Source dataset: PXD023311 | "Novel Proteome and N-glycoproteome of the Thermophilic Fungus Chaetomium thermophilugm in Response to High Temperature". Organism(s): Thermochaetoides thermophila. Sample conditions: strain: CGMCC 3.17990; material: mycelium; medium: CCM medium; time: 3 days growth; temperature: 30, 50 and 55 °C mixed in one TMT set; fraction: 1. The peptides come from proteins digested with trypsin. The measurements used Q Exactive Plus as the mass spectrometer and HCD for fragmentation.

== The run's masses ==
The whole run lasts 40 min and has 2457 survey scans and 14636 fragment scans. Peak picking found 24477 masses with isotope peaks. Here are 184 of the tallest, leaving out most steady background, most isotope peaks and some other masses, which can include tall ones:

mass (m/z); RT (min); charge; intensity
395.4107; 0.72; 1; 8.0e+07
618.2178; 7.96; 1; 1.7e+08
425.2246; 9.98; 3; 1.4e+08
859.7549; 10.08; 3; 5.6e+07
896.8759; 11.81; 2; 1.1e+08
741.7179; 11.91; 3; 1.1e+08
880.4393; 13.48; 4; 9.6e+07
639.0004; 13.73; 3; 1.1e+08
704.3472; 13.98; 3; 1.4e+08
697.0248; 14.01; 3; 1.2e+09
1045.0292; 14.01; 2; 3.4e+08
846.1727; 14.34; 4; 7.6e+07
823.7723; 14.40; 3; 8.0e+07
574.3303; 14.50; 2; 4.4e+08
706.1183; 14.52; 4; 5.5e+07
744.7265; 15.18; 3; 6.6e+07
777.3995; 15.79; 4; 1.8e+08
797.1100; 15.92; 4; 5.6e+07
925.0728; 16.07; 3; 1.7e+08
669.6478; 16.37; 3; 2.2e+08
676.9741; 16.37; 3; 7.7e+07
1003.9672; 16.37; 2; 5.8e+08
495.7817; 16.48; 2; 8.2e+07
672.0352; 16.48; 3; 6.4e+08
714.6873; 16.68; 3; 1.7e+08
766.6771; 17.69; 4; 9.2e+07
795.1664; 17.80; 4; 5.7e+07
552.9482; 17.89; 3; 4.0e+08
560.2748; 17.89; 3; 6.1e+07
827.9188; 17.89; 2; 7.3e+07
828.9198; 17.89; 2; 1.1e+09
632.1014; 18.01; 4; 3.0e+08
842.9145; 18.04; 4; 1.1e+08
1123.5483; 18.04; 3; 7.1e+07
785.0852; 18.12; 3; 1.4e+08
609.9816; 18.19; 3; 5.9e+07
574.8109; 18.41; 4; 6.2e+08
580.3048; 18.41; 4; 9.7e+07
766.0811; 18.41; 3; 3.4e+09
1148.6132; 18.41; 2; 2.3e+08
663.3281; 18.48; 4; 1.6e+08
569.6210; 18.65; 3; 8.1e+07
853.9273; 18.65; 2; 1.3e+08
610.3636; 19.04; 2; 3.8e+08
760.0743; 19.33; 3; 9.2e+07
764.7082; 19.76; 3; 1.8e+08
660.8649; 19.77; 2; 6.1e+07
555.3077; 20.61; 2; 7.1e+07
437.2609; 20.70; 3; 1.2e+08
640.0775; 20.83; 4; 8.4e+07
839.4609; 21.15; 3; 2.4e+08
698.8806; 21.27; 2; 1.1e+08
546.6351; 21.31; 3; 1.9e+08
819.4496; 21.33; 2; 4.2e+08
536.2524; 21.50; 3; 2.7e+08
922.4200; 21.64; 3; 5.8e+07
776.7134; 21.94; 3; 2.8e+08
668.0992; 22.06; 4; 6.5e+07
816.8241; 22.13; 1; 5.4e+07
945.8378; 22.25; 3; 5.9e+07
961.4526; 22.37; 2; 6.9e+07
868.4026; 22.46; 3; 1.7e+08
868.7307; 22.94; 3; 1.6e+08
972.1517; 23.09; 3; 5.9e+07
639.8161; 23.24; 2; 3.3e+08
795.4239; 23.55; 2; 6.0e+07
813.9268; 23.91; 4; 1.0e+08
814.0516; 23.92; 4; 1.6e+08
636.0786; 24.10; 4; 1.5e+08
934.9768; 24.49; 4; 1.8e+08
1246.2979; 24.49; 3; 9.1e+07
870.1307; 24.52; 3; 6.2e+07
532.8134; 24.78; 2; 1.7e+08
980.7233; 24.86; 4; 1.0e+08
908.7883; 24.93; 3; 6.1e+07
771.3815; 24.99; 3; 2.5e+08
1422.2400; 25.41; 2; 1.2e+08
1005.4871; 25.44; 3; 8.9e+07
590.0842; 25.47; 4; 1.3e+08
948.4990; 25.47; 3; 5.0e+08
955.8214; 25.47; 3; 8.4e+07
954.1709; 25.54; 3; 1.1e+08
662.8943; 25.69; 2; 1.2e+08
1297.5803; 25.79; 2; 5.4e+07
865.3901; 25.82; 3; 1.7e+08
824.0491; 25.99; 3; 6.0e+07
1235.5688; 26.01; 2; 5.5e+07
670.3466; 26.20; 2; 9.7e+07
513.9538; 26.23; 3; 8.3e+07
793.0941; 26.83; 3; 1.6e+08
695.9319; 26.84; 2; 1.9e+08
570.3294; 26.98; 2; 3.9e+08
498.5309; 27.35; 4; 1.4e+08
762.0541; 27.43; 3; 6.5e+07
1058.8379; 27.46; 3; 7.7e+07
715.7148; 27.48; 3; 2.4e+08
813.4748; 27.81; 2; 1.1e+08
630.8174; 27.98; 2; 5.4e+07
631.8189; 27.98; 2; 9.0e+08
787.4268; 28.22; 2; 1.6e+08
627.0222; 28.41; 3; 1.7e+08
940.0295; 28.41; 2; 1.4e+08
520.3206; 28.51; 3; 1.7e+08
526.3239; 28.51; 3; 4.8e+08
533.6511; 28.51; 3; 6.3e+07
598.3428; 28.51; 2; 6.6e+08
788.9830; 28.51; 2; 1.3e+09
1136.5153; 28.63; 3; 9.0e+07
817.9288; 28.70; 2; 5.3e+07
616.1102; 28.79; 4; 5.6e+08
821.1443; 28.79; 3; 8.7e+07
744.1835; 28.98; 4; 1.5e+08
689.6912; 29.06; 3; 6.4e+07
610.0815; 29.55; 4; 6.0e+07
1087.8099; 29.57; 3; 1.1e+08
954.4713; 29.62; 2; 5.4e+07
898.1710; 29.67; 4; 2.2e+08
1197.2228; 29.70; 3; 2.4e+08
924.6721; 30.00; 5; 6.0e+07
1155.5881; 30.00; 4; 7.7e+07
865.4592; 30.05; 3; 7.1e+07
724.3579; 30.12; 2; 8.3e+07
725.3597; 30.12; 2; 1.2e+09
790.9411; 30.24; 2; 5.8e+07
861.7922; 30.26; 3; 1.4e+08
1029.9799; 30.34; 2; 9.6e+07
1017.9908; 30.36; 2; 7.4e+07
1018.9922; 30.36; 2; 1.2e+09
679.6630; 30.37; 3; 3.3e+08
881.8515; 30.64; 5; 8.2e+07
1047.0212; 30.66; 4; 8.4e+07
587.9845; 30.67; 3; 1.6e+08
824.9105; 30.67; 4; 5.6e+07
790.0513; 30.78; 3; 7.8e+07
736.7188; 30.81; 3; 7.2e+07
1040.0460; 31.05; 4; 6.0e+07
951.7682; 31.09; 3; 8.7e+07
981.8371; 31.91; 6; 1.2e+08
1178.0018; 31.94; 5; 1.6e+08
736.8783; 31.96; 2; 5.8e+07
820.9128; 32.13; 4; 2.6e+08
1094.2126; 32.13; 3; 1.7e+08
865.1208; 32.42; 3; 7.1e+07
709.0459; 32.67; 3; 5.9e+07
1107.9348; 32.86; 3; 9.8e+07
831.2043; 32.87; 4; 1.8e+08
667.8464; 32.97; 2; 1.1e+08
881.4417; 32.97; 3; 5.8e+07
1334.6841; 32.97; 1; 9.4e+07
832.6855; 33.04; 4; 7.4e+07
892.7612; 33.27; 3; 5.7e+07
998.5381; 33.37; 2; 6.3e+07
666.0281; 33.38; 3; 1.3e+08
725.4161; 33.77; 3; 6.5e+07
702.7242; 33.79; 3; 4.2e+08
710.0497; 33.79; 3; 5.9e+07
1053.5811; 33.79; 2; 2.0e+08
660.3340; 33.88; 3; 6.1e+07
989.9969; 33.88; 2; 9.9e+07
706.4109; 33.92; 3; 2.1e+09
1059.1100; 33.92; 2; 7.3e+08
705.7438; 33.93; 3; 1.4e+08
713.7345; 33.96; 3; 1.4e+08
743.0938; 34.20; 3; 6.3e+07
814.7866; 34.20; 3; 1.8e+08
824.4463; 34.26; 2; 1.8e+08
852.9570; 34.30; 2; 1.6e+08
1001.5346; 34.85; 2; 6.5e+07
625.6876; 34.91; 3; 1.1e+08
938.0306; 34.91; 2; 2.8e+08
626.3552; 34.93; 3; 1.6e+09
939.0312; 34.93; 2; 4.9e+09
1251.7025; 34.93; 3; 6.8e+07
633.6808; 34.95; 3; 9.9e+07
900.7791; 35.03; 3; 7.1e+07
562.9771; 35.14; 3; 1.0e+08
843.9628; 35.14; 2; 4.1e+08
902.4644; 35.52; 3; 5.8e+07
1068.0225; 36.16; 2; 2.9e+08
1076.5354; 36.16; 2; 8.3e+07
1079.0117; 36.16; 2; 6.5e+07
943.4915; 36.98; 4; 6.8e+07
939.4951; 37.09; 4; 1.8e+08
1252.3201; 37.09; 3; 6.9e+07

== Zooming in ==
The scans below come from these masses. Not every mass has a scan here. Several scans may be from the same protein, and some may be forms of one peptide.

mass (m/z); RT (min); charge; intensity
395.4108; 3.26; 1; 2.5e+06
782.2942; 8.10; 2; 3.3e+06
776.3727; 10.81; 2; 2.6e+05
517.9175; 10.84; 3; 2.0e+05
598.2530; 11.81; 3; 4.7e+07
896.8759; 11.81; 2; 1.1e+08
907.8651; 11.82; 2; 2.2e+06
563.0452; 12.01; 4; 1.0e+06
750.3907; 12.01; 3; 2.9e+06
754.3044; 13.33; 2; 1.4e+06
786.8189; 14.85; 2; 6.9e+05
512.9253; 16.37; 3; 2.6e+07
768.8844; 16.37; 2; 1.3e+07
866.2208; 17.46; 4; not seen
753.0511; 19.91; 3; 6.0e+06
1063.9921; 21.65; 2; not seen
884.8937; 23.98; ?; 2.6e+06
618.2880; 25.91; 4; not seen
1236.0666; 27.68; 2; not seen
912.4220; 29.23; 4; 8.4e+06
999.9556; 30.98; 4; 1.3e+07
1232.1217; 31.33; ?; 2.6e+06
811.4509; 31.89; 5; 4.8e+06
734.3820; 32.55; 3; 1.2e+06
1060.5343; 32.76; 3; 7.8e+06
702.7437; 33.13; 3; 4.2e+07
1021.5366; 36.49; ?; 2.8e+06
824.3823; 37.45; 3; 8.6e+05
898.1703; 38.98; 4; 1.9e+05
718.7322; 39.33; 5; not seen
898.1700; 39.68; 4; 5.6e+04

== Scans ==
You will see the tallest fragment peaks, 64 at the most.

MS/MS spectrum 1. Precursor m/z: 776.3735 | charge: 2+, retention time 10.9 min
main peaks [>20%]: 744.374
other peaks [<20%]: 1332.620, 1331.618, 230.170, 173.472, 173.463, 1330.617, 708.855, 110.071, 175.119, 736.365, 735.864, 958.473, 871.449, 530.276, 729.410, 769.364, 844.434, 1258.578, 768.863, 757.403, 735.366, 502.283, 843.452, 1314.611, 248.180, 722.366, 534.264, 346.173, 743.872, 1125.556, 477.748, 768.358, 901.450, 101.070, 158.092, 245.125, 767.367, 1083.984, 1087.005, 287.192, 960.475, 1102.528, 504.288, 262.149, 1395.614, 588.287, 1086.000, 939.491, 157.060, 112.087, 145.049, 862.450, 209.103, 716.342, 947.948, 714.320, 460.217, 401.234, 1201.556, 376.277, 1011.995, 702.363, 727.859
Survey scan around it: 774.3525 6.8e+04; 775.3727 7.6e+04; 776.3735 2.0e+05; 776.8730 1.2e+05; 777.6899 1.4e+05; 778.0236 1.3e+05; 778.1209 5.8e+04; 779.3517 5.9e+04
Match: [TMT6plex]-GNEGGINM[Oxidation]GNTSR - 90%
Fragment annotation: y1 (175.119), y2 (262.149), y5 (534.264), b1 (287.192), b2 (401.234), b3 (530.276), b6 (757.403), b7 (871.449), y1-NH3 (158.092), y2-NH3 (245.125), y3-NH3 (346.173), y4-NH3 (460.217), y9-CH4SO (901.450), y10-CH4SO (958.473), y12-CH4SO (1201.556), b10-CH4SO (1125.556), a3 (502.283), a6 (729.410), a7 (843.452), precursor-CH4SO²⁺ (744.374), precursor-H2O²⁺ (767.367), R-NH3 immonium (112.087), intact tag (230.170)

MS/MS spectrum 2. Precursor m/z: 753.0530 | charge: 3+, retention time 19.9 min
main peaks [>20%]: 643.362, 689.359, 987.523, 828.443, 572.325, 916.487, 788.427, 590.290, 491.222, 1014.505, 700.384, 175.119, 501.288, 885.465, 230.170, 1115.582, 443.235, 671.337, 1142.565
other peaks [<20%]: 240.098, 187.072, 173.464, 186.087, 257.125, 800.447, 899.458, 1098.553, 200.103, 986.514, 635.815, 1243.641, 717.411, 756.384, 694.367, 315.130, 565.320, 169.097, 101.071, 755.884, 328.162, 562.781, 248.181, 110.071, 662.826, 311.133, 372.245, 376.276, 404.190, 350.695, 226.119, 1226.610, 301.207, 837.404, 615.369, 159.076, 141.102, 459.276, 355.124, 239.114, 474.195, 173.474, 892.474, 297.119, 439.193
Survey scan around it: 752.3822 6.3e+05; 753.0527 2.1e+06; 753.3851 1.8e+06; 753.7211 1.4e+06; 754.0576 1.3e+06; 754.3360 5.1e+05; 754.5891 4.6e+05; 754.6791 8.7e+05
Match: [TMT6plex]-AAEAAGQGEQQAQVVVSNDR - 99%
Fragment annotation: y1 (175.119), y3 (404.190), y4 (491.222), y5 (590.290), y6 (689.359), y7 (788.427), y8 (916.487), y9 (987.523), y10 (1115.582), y11 (1243.641), b1 (301.207), b2 (372.245), b3 (501.288), b4 (572.325), b5 (643.362), b6 (700.384), b7 (828.443), b8 (885.465), b9 (1014.505), b10 (1142.565), y4-NH3 (474.195), y8-NH3 (899.458), y10-NH3 (1098.553), y11-NH3 (1226.610), a5 (615.369), a7 (800.447), a9 (986.514), internal GE-CO (159.076), internal GQ (186.087), internal GE (187.072), internal QA (200.103), internal QQ (257.125), internal QGE-H2O (297.119), internal QGE (315.130), internal QQA (328.162), Q immonium (101.071), intact tag (230.170)

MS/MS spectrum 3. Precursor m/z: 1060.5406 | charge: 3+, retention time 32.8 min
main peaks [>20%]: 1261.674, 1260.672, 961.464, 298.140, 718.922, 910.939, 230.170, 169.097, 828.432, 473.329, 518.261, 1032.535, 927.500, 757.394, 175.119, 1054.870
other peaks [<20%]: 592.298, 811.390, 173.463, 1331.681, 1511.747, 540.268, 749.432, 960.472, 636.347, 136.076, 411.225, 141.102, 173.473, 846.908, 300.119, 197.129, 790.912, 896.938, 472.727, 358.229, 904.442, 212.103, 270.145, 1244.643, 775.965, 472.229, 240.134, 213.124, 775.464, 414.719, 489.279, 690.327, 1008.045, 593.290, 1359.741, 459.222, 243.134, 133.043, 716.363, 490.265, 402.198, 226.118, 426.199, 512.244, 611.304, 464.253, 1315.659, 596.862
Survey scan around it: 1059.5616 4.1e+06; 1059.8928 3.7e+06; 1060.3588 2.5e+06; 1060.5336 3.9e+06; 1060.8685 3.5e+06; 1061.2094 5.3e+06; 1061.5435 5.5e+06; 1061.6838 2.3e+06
Match: [TMT6plex]-GAC[Carbamidomethyl]PTTSGVPAEIEAQVPNSNVIFSNIR with a sodium ion in place of a proton (+21.982 Da); the site is not settled - 40%
Fragment annotation: y1 (175.119), y4 (489.279), y5 (636.347), y6 (749.432), y11 (1260.672), y12 (1359.741), y25²⁺ (1331.681), b2 (358.229), b3 (518.261), b5 (716.363), b7 (904.442), b8 (961.464), a3 (490.265), precursor-NH3³⁺ (1054.870), internal PAE (298.140), internal PAEI (411.225), internal PNSNV (512.244), C(cam) immonium (133.043), intact tag (230.170), y11 M+1 (1261.674)

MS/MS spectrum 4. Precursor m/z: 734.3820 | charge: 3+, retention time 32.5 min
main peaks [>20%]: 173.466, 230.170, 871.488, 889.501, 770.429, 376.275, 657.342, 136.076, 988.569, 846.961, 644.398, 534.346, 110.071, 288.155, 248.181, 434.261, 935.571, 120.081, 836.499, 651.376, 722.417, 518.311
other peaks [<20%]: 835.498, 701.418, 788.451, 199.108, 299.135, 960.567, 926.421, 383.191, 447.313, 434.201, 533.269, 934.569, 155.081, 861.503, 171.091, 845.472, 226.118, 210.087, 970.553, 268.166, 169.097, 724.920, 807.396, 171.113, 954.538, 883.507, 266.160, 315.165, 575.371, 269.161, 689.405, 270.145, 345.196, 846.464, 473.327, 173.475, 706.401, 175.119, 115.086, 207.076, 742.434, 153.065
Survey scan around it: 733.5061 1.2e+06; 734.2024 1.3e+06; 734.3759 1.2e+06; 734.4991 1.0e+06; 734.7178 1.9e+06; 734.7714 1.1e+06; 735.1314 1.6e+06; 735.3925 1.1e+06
Match: [TMT6plex]-FGPIGSTVPGLDGSTPSNPTA - 90%
Fragment annotation: y3 (288.155), b2 (434.261), b4 (644.398), b5 (701.418), b6 (788.451), b7 (889.501), b8 (988.569), y3-H2O (270.145), b7-H2O (871.488), b8-H2O (970.553), a7 (861.503), a8 (960.567), internal GPI (268.166), internal PSN (299.135), internal PGLD (383.191), F immonium (120.081), intact tag (230.170)

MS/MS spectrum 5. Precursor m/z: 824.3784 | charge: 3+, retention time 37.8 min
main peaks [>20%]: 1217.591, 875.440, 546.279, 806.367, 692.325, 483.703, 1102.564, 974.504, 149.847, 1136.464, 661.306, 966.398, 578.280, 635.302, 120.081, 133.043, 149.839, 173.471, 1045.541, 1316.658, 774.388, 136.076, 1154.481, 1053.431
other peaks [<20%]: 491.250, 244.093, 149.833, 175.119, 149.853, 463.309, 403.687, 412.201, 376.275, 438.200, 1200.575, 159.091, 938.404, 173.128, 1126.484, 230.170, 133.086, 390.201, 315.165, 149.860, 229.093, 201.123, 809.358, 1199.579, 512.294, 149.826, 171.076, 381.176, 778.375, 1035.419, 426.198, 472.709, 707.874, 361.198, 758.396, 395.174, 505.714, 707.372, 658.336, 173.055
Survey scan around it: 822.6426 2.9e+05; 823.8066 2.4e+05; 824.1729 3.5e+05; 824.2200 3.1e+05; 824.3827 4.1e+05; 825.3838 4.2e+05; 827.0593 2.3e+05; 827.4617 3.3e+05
Match: [TMT6plex]-C[Carbamidomethyl]TSGGNC[Carbamidomethyl]STVN[Deamidated]GAVTIDANWR with an M+1 precursor - 90%
Fragment annotation: y1 (175.119), y2 (361.198), y4 (546.279), y5 (661.306), y6 (774.388), y7 (875.440), y8 (974.504), y9 (1045.541), y10 (1102.564), y11 (1217.591), y12 (1316.658), b1 (390.201), b2 (491.250), b3 (578.280), b4 (635.302), b5 (692.325), b6 (806.367), b7 (966.398), b8 (1053.431), b9 (1154.481), y11-H2O (1199.579), y11-NH3 (1200.575), b8-H2O (1035.419), b9-H2O (1136.464), a6 (778.375), a7 (938.404), a9 (1126.484), internal N[Deamidated]G (173.055), internal TV-CO (173.128), internal TV (201.123), internal GGN (229.093), internal N[Deamidated]GA (244.093), C(cam) immonium (133.043), W immonium (159.091), intact tag (230.170)

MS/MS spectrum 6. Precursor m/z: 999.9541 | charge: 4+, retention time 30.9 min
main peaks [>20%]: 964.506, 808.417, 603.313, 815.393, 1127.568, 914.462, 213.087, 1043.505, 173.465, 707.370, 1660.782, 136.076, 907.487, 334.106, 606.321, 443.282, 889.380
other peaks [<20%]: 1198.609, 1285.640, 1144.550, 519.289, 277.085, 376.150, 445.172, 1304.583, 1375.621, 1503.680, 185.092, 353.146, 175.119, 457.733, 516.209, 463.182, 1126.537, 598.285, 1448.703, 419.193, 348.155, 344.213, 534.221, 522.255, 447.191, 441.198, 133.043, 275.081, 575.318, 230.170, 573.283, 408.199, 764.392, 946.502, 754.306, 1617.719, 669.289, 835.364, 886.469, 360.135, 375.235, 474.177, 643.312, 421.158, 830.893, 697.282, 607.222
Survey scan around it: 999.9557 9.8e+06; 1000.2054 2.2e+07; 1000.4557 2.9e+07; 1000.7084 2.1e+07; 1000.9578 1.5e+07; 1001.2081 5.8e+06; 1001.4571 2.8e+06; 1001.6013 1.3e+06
Match: [TMT6plex]-NVC[Carbamidomethyl]PDVETC[Carbamidomethyl]AQNC[Carbamidomethyl]IM[Oxidation]EGIPDYSAYGVTTSGSSLR - 99%
Fragment annotation: y1 (175.119), y3 (375.235), y5 (519.289), y6 (606.321), y7 (707.370), y8 (808.417), y9 (907.487), y10 (964.506), y11 (1127.568), y12 (1198.609), y13 (1285.640), y14 (1448.703), y16 (1660.782), y16²⁺ (830.893), y32⁴⁺ (889.380), b1 (344.213), b2 (443.282), b3 (603.313), b5 (815.393), b6 (914.462), b7 (1043.505), b8 (1144.550), b9 (1304.583), b10 (1375.621), b11 (1503.680), b12 (1617.719), y10-H2O (946.502), b8-H2O (1126.537), a3 (575.318), a6 (886.469), internal PD-CO (185.092), internal PD (213.087), internal NC[Carbamidomethyl] (275.081), internal M[Oxidation]E (277.085), internal M[Oxidation]EG (334.106), internal C[Carbamidomethyl]AQ (360.135), internal PDY (376.150), internal C[Carbamidomethyl]IM[Oxidation] (421.158), internal PDVE (441.198), internal IM[Oxidation]EG (447.191), internal PDYS (463.182), internal C[Carbamidomethyl]AQN (474.177), internal PDYSA (534.221), internal PDYSAY (697.282), C(cam) immonium (133.043), Y immonium (136.076), intact tag (230.170)

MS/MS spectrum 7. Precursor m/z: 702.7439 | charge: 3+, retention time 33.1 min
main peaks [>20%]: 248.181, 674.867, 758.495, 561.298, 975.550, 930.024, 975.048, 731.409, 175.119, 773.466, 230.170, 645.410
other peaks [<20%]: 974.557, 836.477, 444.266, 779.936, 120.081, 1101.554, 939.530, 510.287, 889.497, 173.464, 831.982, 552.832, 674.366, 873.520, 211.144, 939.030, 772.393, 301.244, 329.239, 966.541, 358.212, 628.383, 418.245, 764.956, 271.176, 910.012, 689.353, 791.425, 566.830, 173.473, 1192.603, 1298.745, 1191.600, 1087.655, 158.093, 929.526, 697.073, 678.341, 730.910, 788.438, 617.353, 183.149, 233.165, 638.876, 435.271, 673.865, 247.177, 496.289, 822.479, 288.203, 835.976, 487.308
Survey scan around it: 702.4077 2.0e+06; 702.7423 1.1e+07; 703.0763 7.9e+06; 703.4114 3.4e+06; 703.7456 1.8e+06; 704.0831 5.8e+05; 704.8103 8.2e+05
Match: no confident match

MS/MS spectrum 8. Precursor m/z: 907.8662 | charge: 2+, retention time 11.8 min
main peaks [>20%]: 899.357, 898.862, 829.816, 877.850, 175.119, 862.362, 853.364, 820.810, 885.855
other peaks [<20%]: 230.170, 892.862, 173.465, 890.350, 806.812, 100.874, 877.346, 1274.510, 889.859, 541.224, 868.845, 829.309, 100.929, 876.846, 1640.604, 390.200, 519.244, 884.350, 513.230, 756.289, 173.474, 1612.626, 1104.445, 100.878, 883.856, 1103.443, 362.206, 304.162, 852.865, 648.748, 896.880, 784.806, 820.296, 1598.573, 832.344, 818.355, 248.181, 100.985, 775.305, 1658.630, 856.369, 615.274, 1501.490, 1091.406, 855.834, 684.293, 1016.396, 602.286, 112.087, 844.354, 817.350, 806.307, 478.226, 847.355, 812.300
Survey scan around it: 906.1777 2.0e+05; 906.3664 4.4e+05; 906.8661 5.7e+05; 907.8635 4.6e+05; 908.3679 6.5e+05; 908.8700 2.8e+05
Match: [TMT6plex]-C[Carbamidomethyl]EGNSC[Carbamidomethyl]GGTYSSER, carrying a sodium ion in place of a proton (+21.982 Da) at an undetermined site - 75%
Fragment annotation: y1 (175.119), y2 (304.162), y4 (478.226), y8 (856.369), y9 (1016.396), y10 (1103.443), y12 (1274.510), b1 (390.200), b2 (541.224), b13 (1640.604), a1 (362.206), a2 (513.230), a13 (1612.626), precursor-H2O²⁺ (898.862), precursor-NH3²⁺ (899.357), R-NH3 immonium (112.087), intact tag (230.170), y10 M+1 (1104.445)

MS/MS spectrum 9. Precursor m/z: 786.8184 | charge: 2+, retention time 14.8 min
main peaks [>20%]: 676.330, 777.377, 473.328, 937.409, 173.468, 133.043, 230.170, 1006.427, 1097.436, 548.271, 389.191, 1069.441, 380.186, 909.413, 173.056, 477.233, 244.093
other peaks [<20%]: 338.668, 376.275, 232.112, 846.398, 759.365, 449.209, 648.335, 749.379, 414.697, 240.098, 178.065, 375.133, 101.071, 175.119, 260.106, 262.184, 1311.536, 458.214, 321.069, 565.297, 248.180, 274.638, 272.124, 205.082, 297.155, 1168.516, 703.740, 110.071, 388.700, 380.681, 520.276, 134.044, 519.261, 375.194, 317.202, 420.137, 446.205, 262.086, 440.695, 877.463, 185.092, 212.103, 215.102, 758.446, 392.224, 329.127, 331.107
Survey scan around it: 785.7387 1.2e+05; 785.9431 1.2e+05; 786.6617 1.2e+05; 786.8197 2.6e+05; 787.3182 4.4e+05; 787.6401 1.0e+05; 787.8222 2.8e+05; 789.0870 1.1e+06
Match: [TMT6plex]-SC[Carbamidomethyl]AQTC[Carbamidomethyl]C[Carbamidomethyl]VDGAD - 99%
Fragment annotation: y1 (134.044), y2 (205.082), b1 (317.202), b2 (477.233), b3 (548.271), b4 (676.330), b5 (777.377), b6 (937.409), b7 (1097.436), b9 (1311.536), y3-H2O (244.093), b5-H2O (759.365), a3 (520.276), a4 (648.335), a5 (749.379), a6 (909.413), a7 (1069.441), internal VDG (272.124), internal C[Carbamidomethyl]VD (375.133), internal C[Carbamidomethyl]C[Carbamidomethyl]V (420.137), Q immonium (101.071), C(cam) immonium (133.043), intact tag (230.170)

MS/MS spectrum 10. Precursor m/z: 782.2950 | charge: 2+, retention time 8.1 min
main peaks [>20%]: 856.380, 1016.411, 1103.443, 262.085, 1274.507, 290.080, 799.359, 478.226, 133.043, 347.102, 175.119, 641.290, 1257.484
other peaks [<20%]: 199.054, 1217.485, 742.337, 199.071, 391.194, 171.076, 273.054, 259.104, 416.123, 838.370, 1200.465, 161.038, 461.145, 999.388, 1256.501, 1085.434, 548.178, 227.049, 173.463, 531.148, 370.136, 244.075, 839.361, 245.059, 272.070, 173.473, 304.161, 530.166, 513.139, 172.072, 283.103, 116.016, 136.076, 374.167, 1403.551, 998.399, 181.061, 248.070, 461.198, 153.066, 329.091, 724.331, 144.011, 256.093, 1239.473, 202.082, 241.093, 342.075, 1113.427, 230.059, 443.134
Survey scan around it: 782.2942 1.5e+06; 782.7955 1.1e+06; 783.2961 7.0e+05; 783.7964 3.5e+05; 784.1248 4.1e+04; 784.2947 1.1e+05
Match: C[Carbamidomethyl]EGNSC[Carbamidomethyl]GGTYSSER - 99%
Fragment annotation: y1 (175.119), y2 (304.161), y3 (391.194), y4 (478.226), y5 (641.290), y6 (742.337), y7 (799.359), y8 (856.380), y9 (1016.411), y10 (1103.443), y11 (1217.485), y12 (1274.507), y13 (1403.551), b2 (290.080), b3 (347.102), b4 (461.145), b5 (548.178), y3-NH3 (374.167), y4-NH3 (461.198), y6-H2O (724.331), y8-H2O (838.370), y8-NH3 (839.361), y9-H2O (998.399), y9-NH3 (999.388), y10-H2O (1085.434), y11-NH3 (1200.465), y12-H2O (1256.501), y12-NH3 (1257.484), b2-H2O (272.070), b3-H2O (329.091), b4-H2O (443.134), b5-H2O (530.166), b5-NH3 (531.148), a1 (133.043), a2 (262.085), internal GN (172.072), internal NS (202.082), internal SC[Carbamidomethyl]-H2O (230.059), internal GNS-H2O (241.093), internal SC[Carbamidomethyl] (248.070), internal GNS (259.104), Y immonium (136.076)

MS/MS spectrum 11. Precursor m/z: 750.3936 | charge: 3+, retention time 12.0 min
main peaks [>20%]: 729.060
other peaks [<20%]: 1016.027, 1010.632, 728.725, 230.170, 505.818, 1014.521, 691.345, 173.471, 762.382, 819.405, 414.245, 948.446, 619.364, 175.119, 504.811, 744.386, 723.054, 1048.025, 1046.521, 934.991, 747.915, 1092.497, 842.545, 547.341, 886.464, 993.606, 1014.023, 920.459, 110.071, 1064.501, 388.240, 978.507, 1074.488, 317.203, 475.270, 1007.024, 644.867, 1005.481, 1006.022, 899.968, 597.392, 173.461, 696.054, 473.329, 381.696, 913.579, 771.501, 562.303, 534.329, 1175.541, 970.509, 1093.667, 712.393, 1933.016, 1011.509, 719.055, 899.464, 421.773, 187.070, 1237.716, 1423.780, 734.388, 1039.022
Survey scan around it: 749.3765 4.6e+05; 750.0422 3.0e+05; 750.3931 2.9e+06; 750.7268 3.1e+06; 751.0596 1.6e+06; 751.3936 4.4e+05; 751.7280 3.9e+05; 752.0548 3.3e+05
Match: [TMT6plex]-SASSEAGEGSM[Oxidation]PAAK[TMT6plex]PAAR - 99%
Fragment annotation: y1 (175.119), y4 (414.245), y5 (771.501), y6 (842.545), y6²⁺ (421.773), y7 (913.579), y8 (1010.632), y8²⁺ (505.818), y13²⁺ (744.386), b1 (317.203), b2 (388.240), b3 (475.270), b4 (562.303), b5 (691.345), b6 (762.382), b7 (819.405), b8 (948.446), b9 (1005.481), b10 (1092.497), y8-NH3 (993.606), y9-CH4SO (1093.667), y11-CH4SO (1237.716), y13-CH4SO (1423.780), y13-CH4SO²⁺ (712.393), b10-H2O (1074.488), b11-CH4SO (1175.541), a6 (734.388), a10 (1064.501), precursor-CH4SO³⁺ (729.060), internal PAAK[TMT6plex] (597.392), intact tag (230.170)

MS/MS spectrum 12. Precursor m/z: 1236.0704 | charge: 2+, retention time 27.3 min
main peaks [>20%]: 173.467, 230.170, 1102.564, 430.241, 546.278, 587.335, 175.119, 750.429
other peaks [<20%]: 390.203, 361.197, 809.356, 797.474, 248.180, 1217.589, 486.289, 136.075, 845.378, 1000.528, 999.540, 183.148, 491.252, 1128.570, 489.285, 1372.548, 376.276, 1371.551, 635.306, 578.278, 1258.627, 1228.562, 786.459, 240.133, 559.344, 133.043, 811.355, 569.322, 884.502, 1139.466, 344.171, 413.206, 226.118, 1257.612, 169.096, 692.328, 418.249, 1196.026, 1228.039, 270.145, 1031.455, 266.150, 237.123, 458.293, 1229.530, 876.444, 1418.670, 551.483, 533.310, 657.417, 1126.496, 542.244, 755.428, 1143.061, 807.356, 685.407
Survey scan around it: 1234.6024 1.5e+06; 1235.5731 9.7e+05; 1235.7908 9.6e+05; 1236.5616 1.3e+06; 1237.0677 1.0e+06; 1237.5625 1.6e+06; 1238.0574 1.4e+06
Match: [TMT6plex]-C[Carbamidomethyl]TSGGNC[Carbamidomethyl]STVN[Deamidated]GAVTIDANWR with an M+1 precursor - 70%; [TMT6plex]-C[Carbamidomethyl]TSGGN[Deamidated]C[Carbamidomethyl]STVN[Deamidated]GAVTIDANWR - 20%
Either deamidation, or the instrument picked a heavier isotope.
Fragment annotation (top candidate): y1 (175.119), y2 (361.197), y4 (546.278), y10 (1102.564), y11 (1217.589), b1 (390.203), b2 (491.252), b3 (578.278), b4 (635.306), b5 (692.328), y2-NH3 (344.171), C(cam) immonium (133.043), intact tag (230.170)

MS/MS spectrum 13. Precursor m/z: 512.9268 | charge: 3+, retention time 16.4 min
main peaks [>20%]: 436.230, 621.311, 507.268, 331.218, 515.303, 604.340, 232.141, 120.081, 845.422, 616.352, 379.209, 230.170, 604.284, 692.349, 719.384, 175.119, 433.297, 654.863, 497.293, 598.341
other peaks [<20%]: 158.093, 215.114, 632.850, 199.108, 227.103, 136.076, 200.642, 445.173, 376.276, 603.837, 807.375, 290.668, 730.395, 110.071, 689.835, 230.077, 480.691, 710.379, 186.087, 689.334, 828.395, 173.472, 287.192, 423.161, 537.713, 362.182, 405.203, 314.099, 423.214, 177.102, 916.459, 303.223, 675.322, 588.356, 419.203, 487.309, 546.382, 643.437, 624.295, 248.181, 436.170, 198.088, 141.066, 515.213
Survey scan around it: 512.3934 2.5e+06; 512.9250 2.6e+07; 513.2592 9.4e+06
Match: [TMT6plex]-TPSTNDANAGFGR - 99%
Fragment annotation: y1 (175.119), y2 (232.141), y3 (379.209), y4 (436.230), y5 (507.268), y6 (621.311), y7 (692.349), y8 (807.375), b1 (331.218), b3 (515.303), b4 (616.352), b5 (730.395), b6 (845.422), b7 (916.459), y1-NH3 (158.093), y2-NH3 (215.114), y3-NH3 (362.182), y4-NH3 (419.203), y6-NH3 (604.284), y7-NH3 (675.322), b3-H2O (497.293), b4-H2O (598.341), b6-NH3 (828.395), a1 (303.223), a3 (487.309), a4 (588.356), internal AN (186.087), internal ND (230.077), internal PSTND (515.213), F immonium (120.081), intact tag (230.170)

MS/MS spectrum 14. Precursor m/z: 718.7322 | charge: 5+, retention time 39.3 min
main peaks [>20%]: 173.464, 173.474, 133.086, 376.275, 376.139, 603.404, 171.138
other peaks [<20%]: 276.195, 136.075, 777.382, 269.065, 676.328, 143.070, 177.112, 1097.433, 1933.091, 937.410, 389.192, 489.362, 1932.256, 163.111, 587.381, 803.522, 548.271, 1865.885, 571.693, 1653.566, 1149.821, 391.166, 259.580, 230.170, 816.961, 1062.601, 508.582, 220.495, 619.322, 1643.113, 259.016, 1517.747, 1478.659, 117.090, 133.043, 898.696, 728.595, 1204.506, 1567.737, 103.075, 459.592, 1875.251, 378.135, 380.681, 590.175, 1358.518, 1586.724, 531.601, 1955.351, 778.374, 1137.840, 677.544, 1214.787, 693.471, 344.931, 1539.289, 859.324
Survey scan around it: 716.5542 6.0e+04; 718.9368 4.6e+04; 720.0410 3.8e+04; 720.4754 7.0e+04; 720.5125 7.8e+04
Against scan 9, this peptide measures about 2017.00 Da heavier. Recurring here: that scan's b3, b4, b5, b6 and b7.
Match: [TMT6plex]-SC[Carbamidomethyl]AQTC[Carbamidomethyl]C[Carbamidomethyl]VDGADYSSTYGITTSGDSLNLK[TMT6plex] - 90%
Fragment annotation: y1 (376.275), y2 (489.362), y3 (603.404), y5 (803.522), y8 (1062.601), b3 (548.271), b4 (676.328), b5 (777.382), b6 (937.410), b7 (1097.433), C(cam) immonium (133.043), Y immonium (136.075), intact tag (230.170)

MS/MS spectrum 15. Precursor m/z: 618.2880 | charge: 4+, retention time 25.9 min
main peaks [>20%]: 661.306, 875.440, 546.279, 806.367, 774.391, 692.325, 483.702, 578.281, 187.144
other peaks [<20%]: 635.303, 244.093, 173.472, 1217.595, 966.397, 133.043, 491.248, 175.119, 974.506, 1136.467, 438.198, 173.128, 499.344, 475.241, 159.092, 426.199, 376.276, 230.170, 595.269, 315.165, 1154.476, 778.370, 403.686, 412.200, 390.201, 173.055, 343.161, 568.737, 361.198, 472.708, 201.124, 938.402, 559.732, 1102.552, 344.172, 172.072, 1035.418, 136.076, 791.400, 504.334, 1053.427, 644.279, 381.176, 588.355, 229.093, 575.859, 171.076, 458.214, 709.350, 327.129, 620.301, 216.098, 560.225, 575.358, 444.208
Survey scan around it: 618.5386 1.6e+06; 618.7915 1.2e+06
Match: [TMT6plex]-C[Carbamidomethyl]TSGGNC[Carbamidomethyl]STVN[Deamidated]GAVTIDANWR - 90%
Fragment annotation: y1 (175.119), y2 (361.198), y3 (475.241), y4 (546.279), y5 (661.306), y6 (774.391), y7 (875.440), y8 (974.506), y11 (1217.595), b1 (390.201), b2 (491.248), b3 (578.281), b4 (635.303), b5 (692.325), b6 (806.367), b7 (966.397), b8 (1053.427), b9 (1154.476), y2-NH3 (344.172), y3-NH3 (458.214), y5-NH3 (644.279), b8-H2O (1035.418), b9-H2O (1136.467), a6 (778.370), a7 (938.402), internal GN (172.072), internal N[Deamidated]G (173.055), internal TV-CO (173.128), internal TV (201.124), internal GGN (229.093), internal N[Deamidated]GA (244.093), internal VN[Deamidated]GA (343.161), C(cam) immonium (133.043), W immonium (159.092), intact tag (230.170)

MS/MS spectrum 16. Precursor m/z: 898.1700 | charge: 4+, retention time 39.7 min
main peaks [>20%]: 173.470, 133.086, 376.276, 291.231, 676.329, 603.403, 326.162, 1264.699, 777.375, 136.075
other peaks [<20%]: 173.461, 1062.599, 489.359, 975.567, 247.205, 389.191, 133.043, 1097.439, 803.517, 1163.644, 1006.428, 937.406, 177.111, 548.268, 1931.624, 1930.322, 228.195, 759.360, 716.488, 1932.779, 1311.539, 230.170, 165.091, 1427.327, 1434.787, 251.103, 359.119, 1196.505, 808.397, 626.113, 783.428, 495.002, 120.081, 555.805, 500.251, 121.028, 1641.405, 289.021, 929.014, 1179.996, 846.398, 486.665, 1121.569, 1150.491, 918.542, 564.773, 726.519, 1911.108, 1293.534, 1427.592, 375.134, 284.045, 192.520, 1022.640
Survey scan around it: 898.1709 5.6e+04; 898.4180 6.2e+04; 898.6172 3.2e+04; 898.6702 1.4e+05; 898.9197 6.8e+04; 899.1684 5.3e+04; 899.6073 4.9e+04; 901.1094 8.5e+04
The same neutral mass as scan 14, in a different charge state and at about the same time. Recurring here: scan 14's b5, b6, b7, y1, y2, y3, y5 and y8.
Match: [TMT6plex]-SC[Carbamidomethyl]AQTC[Carbamidomethyl]C[Carbamidomethyl]VDGADYSSTYGITTSGDSLNLK[TMT6plex] - 99%
Fragment annotation: y1 (376.276), y2 (489.359), y3 (603.403), y4 (716.488), y5 (803.517), y6 (918.542), y7 (975.567), y8 (1062.599), y9 (1163.644), y10 (1264.699), y12 (1434.787), b3 (548.268), b4 (676.329), b5 (777.375), b6 (937.406), b7 (1097.439), b8 (1196.505), b9 (1311.539), b5-H2O (759.360), internal YS (251.103), internal DGAD (359.119), internal C[Carbamidomethyl]VD (375.134), C(cam) immonium (133.043), Y immonium (136.075), intact tag (230.170)

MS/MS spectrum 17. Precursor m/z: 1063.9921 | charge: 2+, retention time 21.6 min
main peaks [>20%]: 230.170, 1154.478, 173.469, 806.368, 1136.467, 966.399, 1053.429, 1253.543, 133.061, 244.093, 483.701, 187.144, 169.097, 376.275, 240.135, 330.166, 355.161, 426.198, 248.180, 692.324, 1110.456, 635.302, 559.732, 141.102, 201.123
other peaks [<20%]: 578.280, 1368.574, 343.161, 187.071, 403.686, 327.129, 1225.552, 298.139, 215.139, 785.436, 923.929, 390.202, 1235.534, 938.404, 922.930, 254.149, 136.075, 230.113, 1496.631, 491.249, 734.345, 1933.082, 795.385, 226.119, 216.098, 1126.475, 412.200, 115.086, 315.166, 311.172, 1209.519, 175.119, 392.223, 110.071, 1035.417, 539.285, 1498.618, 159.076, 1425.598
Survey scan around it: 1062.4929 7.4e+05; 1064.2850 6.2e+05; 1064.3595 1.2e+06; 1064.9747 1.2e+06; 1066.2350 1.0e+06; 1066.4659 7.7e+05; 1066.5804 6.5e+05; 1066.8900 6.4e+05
Relative to scan 15, this peptide measures about 343.15 Da lighter. The peaks in common include scan 15's b2, b3, b4, b5, b6, b7, b8 and b9.
Match: [TMT6plex]-C[Carbamidomethyl]TSGGNC[Carbamidomethyl]STVNGAVTIDAN - 99%
Fragment annotation: y1 (133.061), b1 (390.202), b2 (491.249), b3 (578.280), b4 (635.302), b5 (692.324), b6 (806.368), b7 (966.399), b8 (1053.429), b9 (1154.478), b10 (1253.543), y2-NH3 (187.071), b8-H2O (1035.417), b9-H2O (1136.467), b10-H2O (1235.534), a7 (938.404), a9 (1126.475), a10 (1225.552), internal TVN (315.166), internal TID (330.166), intact tag (230.170)

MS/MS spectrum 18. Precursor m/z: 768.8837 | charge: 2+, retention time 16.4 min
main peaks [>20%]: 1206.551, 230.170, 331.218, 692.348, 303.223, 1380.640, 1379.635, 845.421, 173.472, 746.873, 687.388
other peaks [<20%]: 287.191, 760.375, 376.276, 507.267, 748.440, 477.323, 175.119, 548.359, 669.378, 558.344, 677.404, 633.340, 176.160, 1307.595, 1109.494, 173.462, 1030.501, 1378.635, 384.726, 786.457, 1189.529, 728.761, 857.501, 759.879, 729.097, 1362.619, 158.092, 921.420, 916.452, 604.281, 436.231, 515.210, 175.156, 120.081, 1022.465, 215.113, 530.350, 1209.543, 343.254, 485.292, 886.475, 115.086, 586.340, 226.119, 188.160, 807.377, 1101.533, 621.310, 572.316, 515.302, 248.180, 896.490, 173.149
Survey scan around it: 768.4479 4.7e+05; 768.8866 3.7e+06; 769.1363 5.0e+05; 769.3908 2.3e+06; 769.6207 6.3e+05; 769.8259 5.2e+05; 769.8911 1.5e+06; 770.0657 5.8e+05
The same neutral mass as scan 13, at another charge and at about the same time. Recurring here: that scan's b6, b7, y1, y4, y5, y6, y7 and y8.
Match: [TMT6plex]-TPSTNDANAGFGR - 99%
Fragment annotation: y1 (175.119), y4 (436.231), y5 (507.267), y6 (621.310), y7 (692.348), y8 (807.377), y9 (921.420), y10 (1022.465), y11 (1109.494), y12 (1206.551), b1 (331.218), b3 (515.302), b6 (845.421), b7 (916.452), b8 (1030.501), b9 (1101.533), y1-NH3 (158.092), y2-NH3 (215.113), y6-NH3 (604.281), y12-NH3 (1189.529), a1 (303.223), precursor-H2O²⁺ (759.879), precursor-NH3²⁺ (760.375), internal PSTND (515.210), F immonium (120.081), intact tag (230.170)

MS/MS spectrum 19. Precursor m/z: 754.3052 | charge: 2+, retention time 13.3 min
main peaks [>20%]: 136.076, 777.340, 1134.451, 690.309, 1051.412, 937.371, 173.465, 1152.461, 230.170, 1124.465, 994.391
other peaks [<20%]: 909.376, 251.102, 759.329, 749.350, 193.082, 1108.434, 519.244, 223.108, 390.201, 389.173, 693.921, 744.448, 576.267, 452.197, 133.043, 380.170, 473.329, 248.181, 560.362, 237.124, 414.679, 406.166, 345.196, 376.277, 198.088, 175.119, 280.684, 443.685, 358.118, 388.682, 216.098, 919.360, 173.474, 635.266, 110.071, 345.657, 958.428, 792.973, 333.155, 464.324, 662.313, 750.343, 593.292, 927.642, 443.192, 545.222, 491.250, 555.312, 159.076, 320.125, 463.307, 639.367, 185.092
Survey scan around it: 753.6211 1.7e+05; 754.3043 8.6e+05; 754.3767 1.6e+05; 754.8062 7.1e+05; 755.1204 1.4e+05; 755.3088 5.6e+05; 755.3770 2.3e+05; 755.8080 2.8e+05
Match: [TMT6plex]-C[Carbamidomethyl]EGNSC[Carbamidomethyl]GGTYSS - 99%
Fragment annotation: y2 (193.082), b1 (390.201), b2 (519.244), b3 (576.267), b4 (690.309), b5 (777.340), b6 (937.371), b7 (994.391), b8 (1051.412), b9 (1152.461), b5-H2O (759.329), b6-H2O (919.360), b9-H2O (1134.451), a2 (491.250), a4 (662.313), a5 (749.350), a6 (909.376), a9 (1124.465), internal GT (159.076), internal GGT-H2O (198.088), internal GGT (216.098), internal YS-CO (223.108), internal YS (251.102), C(cam) immonium (133.043), Y immonium (136.076), intact tag (230.170)

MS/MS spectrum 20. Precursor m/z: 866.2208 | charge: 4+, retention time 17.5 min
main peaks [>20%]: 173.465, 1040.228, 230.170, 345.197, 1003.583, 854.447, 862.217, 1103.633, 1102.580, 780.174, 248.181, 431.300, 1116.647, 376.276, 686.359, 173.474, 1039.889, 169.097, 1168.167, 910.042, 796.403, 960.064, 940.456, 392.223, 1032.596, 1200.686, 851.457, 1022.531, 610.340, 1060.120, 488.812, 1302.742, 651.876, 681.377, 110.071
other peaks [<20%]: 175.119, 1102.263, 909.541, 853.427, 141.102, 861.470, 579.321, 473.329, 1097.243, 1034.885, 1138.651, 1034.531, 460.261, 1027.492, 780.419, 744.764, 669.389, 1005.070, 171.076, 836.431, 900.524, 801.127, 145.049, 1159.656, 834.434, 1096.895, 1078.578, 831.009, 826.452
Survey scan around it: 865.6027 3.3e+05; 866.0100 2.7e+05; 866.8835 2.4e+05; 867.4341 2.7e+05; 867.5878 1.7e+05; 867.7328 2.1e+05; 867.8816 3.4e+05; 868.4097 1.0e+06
Match: [TMT6plex]-DPPAADGSSTQSLSTSAK[TMT6plex]PNDDQK[TMT6plex]K[TMT6plex] - 99%
Fragment annotation: y1 (376.276), y3²⁺ (431.300), y4²⁺ (488.812), y7 (1302.742), y7²⁺ (651.876), y10²⁺ (909.541), y11²⁺ (960.064), y12²⁺ (1003.583), y12³⁺ (669.389), y13²⁺ (1060.120), y14²⁺ (1103.633), y24³⁺ (1039.889), y24⁴⁺ (780.174), b1 (345.197), b4 (610.340), b5 (681.377), b6 (796.403), b7 (853.427), b8 (940.456), b9 (1027.492), y10-H2O²⁺ (900.524), intact tag (230.170), y24⁴⁺ M+1 (780.419), y10²⁺ M+1 (910.042), y24³⁺ M+1 (1040.228)

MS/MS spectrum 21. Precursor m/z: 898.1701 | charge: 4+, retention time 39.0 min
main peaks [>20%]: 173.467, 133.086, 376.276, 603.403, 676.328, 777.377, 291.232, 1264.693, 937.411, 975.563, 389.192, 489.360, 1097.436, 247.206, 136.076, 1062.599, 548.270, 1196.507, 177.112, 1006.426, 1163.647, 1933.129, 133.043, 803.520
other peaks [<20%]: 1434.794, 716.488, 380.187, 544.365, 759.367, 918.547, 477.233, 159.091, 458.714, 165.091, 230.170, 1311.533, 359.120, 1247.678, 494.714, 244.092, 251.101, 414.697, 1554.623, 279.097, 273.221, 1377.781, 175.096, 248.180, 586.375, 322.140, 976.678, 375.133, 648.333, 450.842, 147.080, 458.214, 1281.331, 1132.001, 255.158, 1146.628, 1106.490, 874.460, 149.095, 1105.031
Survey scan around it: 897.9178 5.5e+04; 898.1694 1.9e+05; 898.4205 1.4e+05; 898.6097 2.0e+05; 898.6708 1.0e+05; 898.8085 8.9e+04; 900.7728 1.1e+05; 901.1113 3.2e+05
The same precursor as scan 16. Shared peaks include scan 16's y4, y5, y6, y7, y8, y9, y10 and y12.
Match: [TMT6plex]-SC[Carbamidomethyl]AQTC[Carbamidomethyl]C[Carbamidomethyl]VDGADYSSTYGITTSGDSLNLK[TMT6plex] - 99%
Fragment annotation: y1 (376.276), y2 (489.360), y3 (603.403), y4 (716.488), y5 (803.520), y6 (918.547), y7 (975.563), y8 (1062.599), y9 (1163.647), y10 (1264.693), y11 (1377.781), y12 (1434.794), b2 (477.233), b3 (548.270), b4 (676.328), b5 (777.377), b6 (937.411), b7 (1097.436), b8 (1196.507), b9 (1311.533), b12 (1554.623), y3-NH3 (586.375), y9-NH3 (1146.628), y10-NH3 (1247.678), b5-H2O (759.367), a4 (648.333), internal DGA (244.092), internal YS (251.101), internal DY (279.097), internal TYG (322.140), internal DGAD (359.120), internal C[Carbamidomethyl]VD (375.133), C(cam) immonium (133.043), Y immonium (136.076), intact tag (230.170)

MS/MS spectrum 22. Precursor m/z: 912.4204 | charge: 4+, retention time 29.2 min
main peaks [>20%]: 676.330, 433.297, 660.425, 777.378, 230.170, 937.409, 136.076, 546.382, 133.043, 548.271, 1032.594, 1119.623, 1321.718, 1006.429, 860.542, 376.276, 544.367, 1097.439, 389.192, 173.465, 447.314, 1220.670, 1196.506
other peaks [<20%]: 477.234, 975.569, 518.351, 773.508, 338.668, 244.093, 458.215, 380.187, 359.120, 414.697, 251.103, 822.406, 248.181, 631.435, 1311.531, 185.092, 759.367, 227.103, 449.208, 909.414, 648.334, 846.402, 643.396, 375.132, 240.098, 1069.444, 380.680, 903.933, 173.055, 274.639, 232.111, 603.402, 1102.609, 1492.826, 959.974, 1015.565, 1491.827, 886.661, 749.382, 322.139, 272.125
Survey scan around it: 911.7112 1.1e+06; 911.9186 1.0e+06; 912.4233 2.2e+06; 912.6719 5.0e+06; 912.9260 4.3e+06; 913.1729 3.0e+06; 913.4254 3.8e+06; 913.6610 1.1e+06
Match: no reliable match

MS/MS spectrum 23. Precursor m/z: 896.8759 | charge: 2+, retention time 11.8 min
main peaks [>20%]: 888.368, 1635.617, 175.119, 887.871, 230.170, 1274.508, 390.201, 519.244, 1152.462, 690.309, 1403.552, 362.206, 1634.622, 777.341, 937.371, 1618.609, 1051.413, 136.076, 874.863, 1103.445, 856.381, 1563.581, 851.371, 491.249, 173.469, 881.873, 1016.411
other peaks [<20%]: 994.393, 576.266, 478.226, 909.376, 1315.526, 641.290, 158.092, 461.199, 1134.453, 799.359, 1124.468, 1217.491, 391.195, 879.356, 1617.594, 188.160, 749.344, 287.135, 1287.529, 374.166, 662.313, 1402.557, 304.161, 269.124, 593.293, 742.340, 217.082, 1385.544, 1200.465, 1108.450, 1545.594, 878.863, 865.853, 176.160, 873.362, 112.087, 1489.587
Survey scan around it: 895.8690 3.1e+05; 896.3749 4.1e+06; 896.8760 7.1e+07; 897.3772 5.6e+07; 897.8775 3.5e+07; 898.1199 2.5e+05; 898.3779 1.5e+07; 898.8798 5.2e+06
Compared with scan 10, this peptide measures about 229.16 Da heavier. Recurring here: that scan's y6, y7, y8, y9, y10, y11, y12 and y13. Moved by the same mass: scan 10's b2 to 519.244, b3 to 576.266, b4 to 690.309, b5 to 777.341.
Match: [TMT6plex]-C[Carbamidomethyl]EGNSC[Carbamidomethyl]GGTYSSER - 99%
Fragment annotation: y1 (175.119), y2 (304.161), y3 (391.195), y4 (478.226), y5 (641.290), y6 (742.340), y7 (799.359), y8 (856.381), y9 (1016.411), y10 (1103.445), y11 (1217.491), y12 (1274.508), y13 (1403.552), b1 (390.201), b2 (519.244), b3 (576.266), b4 (690.309), b5 (777.341), b6 (937.371), b7 (994.393), b8 (1051.413), b9 (1152.462), b10 (1315.526), b11 (1402.557), b12 (1489.587), y1-NH3 (158.092), y2-NH3 (287.135), y3-NH3 (374.166), y4-NH3 (461.199), y11-NH3 (1200.465), b9-H2O (1134.453), b11-NH3 (1385.544), a1 (362.206), a2 (491.249), a4 (662.313), a5 (749.344), a6 (909.376), a9 (1124.468), a10 (1287.529), precursor-H2O²⁺ (887.871), precursor-NH3²⁺ (888.368), internal SE (217.082), R-NH3 immonium (112.087), Y immonium (136.076), intact tag (230.170)

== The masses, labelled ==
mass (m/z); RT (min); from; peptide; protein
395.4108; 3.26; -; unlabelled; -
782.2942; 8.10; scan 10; C[Carbamidomethyl]EGNSC[Carbamidomethyl]GGTYSSER; Glucanase (G0S477)
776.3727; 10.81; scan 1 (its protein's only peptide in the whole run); [TMT6plex]-GNEGGINM[Oxidation]GNTSR; JmjC domain-containing protein (G0S3S2) (rests on one peptide)
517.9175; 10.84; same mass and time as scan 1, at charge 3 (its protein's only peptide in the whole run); [TMT6plex]-GNEGGINM[Oxidation]GNTSR; JmjC domain-containing protein (G0S3S2) (rests on one peptide)
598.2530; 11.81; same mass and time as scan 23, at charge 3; [TMT6plex]-C[Carbamidomethyl]EGNSC[Carbamidomethyl]GGTYSSER; Glucanase (G0S477)
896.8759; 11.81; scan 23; [TMT6plex]-C[Carbamidomethyl]EGNSC[Carbamidomethyl]GGTYSSER; Glucanase (G0S477)
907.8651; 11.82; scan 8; [TMT6plex]-C[Carbamidomethyl]EGNSC[Carbamidomethyl]GGTYSSER, carrying a sodium ion in place of a proton (+21.982 Da) at an undetermined site (uncertain); Glucanase (G0S477), if the peptide is right
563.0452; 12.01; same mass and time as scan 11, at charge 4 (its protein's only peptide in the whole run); [TMT6plex]-SASSEAGEGSM[Oxidation]PAAK[TMT6plex]PAAR; ARF GTPase activator-like protein (G0S3T9) (rests on one peptide)
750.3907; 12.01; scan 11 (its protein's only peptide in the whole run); [TMT6plex]-SASSEAGEGSM[Oxidation]PAAK[TMT6plex]PAAR; ARF GTPase activator-like protein (G0S3T9) (rests on one peptide)
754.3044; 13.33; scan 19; [TMT6plex]-C[Carbamidomethyl]EGNSC[Carbamidomethyl]GGTYSS; Glucanase (G0S477)
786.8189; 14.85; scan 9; [TMT6plex]-SC[Carbamidomethyl]AQTC[Carbamidomethyl]C[Carbamidomethyl]VDGAD; Glucanase (G0S477)
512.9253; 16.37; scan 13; [TMT6plex]-TPSTNDANAGFGR; Glucanase (G0S477)
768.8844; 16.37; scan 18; [TMT6plex]-TPSTNDANAGFGR; Glucanase (G0S477)
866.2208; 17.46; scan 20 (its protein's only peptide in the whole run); [TMT6plex]-DPPAADGSSTQSLSTSAK[TMT6plex]PNDDQK[TMT6plex]K[TMT6plex]; DNA mismatch repair protein (G0SCI0) (rests on one peptide)
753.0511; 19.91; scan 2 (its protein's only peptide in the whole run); [TMT6plex]-AAEAAGQGEQQAQVVVSNDR; Putative chromatin structure-remodeling complex protein (G0S909) (rests on one peptide)
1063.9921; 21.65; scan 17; [TMT6plex]-C[Carbamidomethyl]TSGGNC[Carbamidomethyl]STVNGAVTIDAN; Glucanase (G0S477)
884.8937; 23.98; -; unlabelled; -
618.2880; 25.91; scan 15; [TMT6plex]-C[Carbamidomethyl]TSGGNC[Carbamidomethyl]STVN[Deamidated]GAVTIDANWR; Glucanase (G0S477)
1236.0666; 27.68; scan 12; [TMT6plex]-C[Carbamidomethyl]TSGGNC[Carbamidomethyl]STVN[Deamidated]GAVTIDANWR with an M+1 precursor (uncertain); Glucanase (G0S477)
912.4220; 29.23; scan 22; unlabelled; -
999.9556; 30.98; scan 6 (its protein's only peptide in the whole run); [TMT6plex]-NVC[Carbamidomethyl]PDVETC[Carbamidomethyl]AQNC[Carbamidomethyl]IM[Oxidation]EGIPDYSAYGVTTSGSSLR; Glucanase (G0S9G3) (rests on one peptide)
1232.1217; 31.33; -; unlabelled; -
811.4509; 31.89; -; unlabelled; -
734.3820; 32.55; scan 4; [TMT6plex]-FGPIGSTVPGLDGSTPSNPTA; Glucanase (G0S477)
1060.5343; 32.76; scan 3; [TMT6plex]-GAC[Carbamidomethyl]PTTSGVPAEIEAQVPNSNVIFSNIR with a sodium ion in place of a proton (+21.982 Da); the site is not settled (only a guess); Glucanase (G0S477), if the peptide is right
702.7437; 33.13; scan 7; unlabelled; -
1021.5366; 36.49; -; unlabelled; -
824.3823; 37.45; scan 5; [TMT6plex]-C[Carbamidomethyl]TSGGNC[Carbamidomethyl]STVN[Deamidated]GAVTIDANWR with an M+1 precursor; Glucanase (G0S477)
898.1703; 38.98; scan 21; [TMT6plex]-SC[Carbamidomethyl]AQTC[Carbamidomethyl]C[Carbamidomethyl]VDGADYSSTYGITTSGDSLNLK[TMT6plex]; Glucanase (G0S477)
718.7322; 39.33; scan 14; [TMT6plex]-SC[Carbamidomethyl]AQTC[Carbamidomethyl]C[Carbamidomethyl]VDGADYSSTYGITTSGDSLNLK[TMT6plex]; Glucanase (G0S477)
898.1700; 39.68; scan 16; [TMT6plex]-SC[Carbamidomethyl]AQTC[Carbamidomethyl]C[Carbamidomethyl]VDGADYSSTYGITTSGDSLNLK[TMT6plex]; Glucanase (G0S477)

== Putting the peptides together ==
- Scans 4, 5, 9, 10, 12, 13, 14, 15, 16, 17, 18, 19, 21 and 23: 8 peptides of Glucanase (CTHT_0031000, G0S477, Chaetomium thermophilum). These scans cover residues 37-57, 84-112, 212-224, 257-270 and 445-465 of its 530 residues. Scans 3 and 8 may belong here too.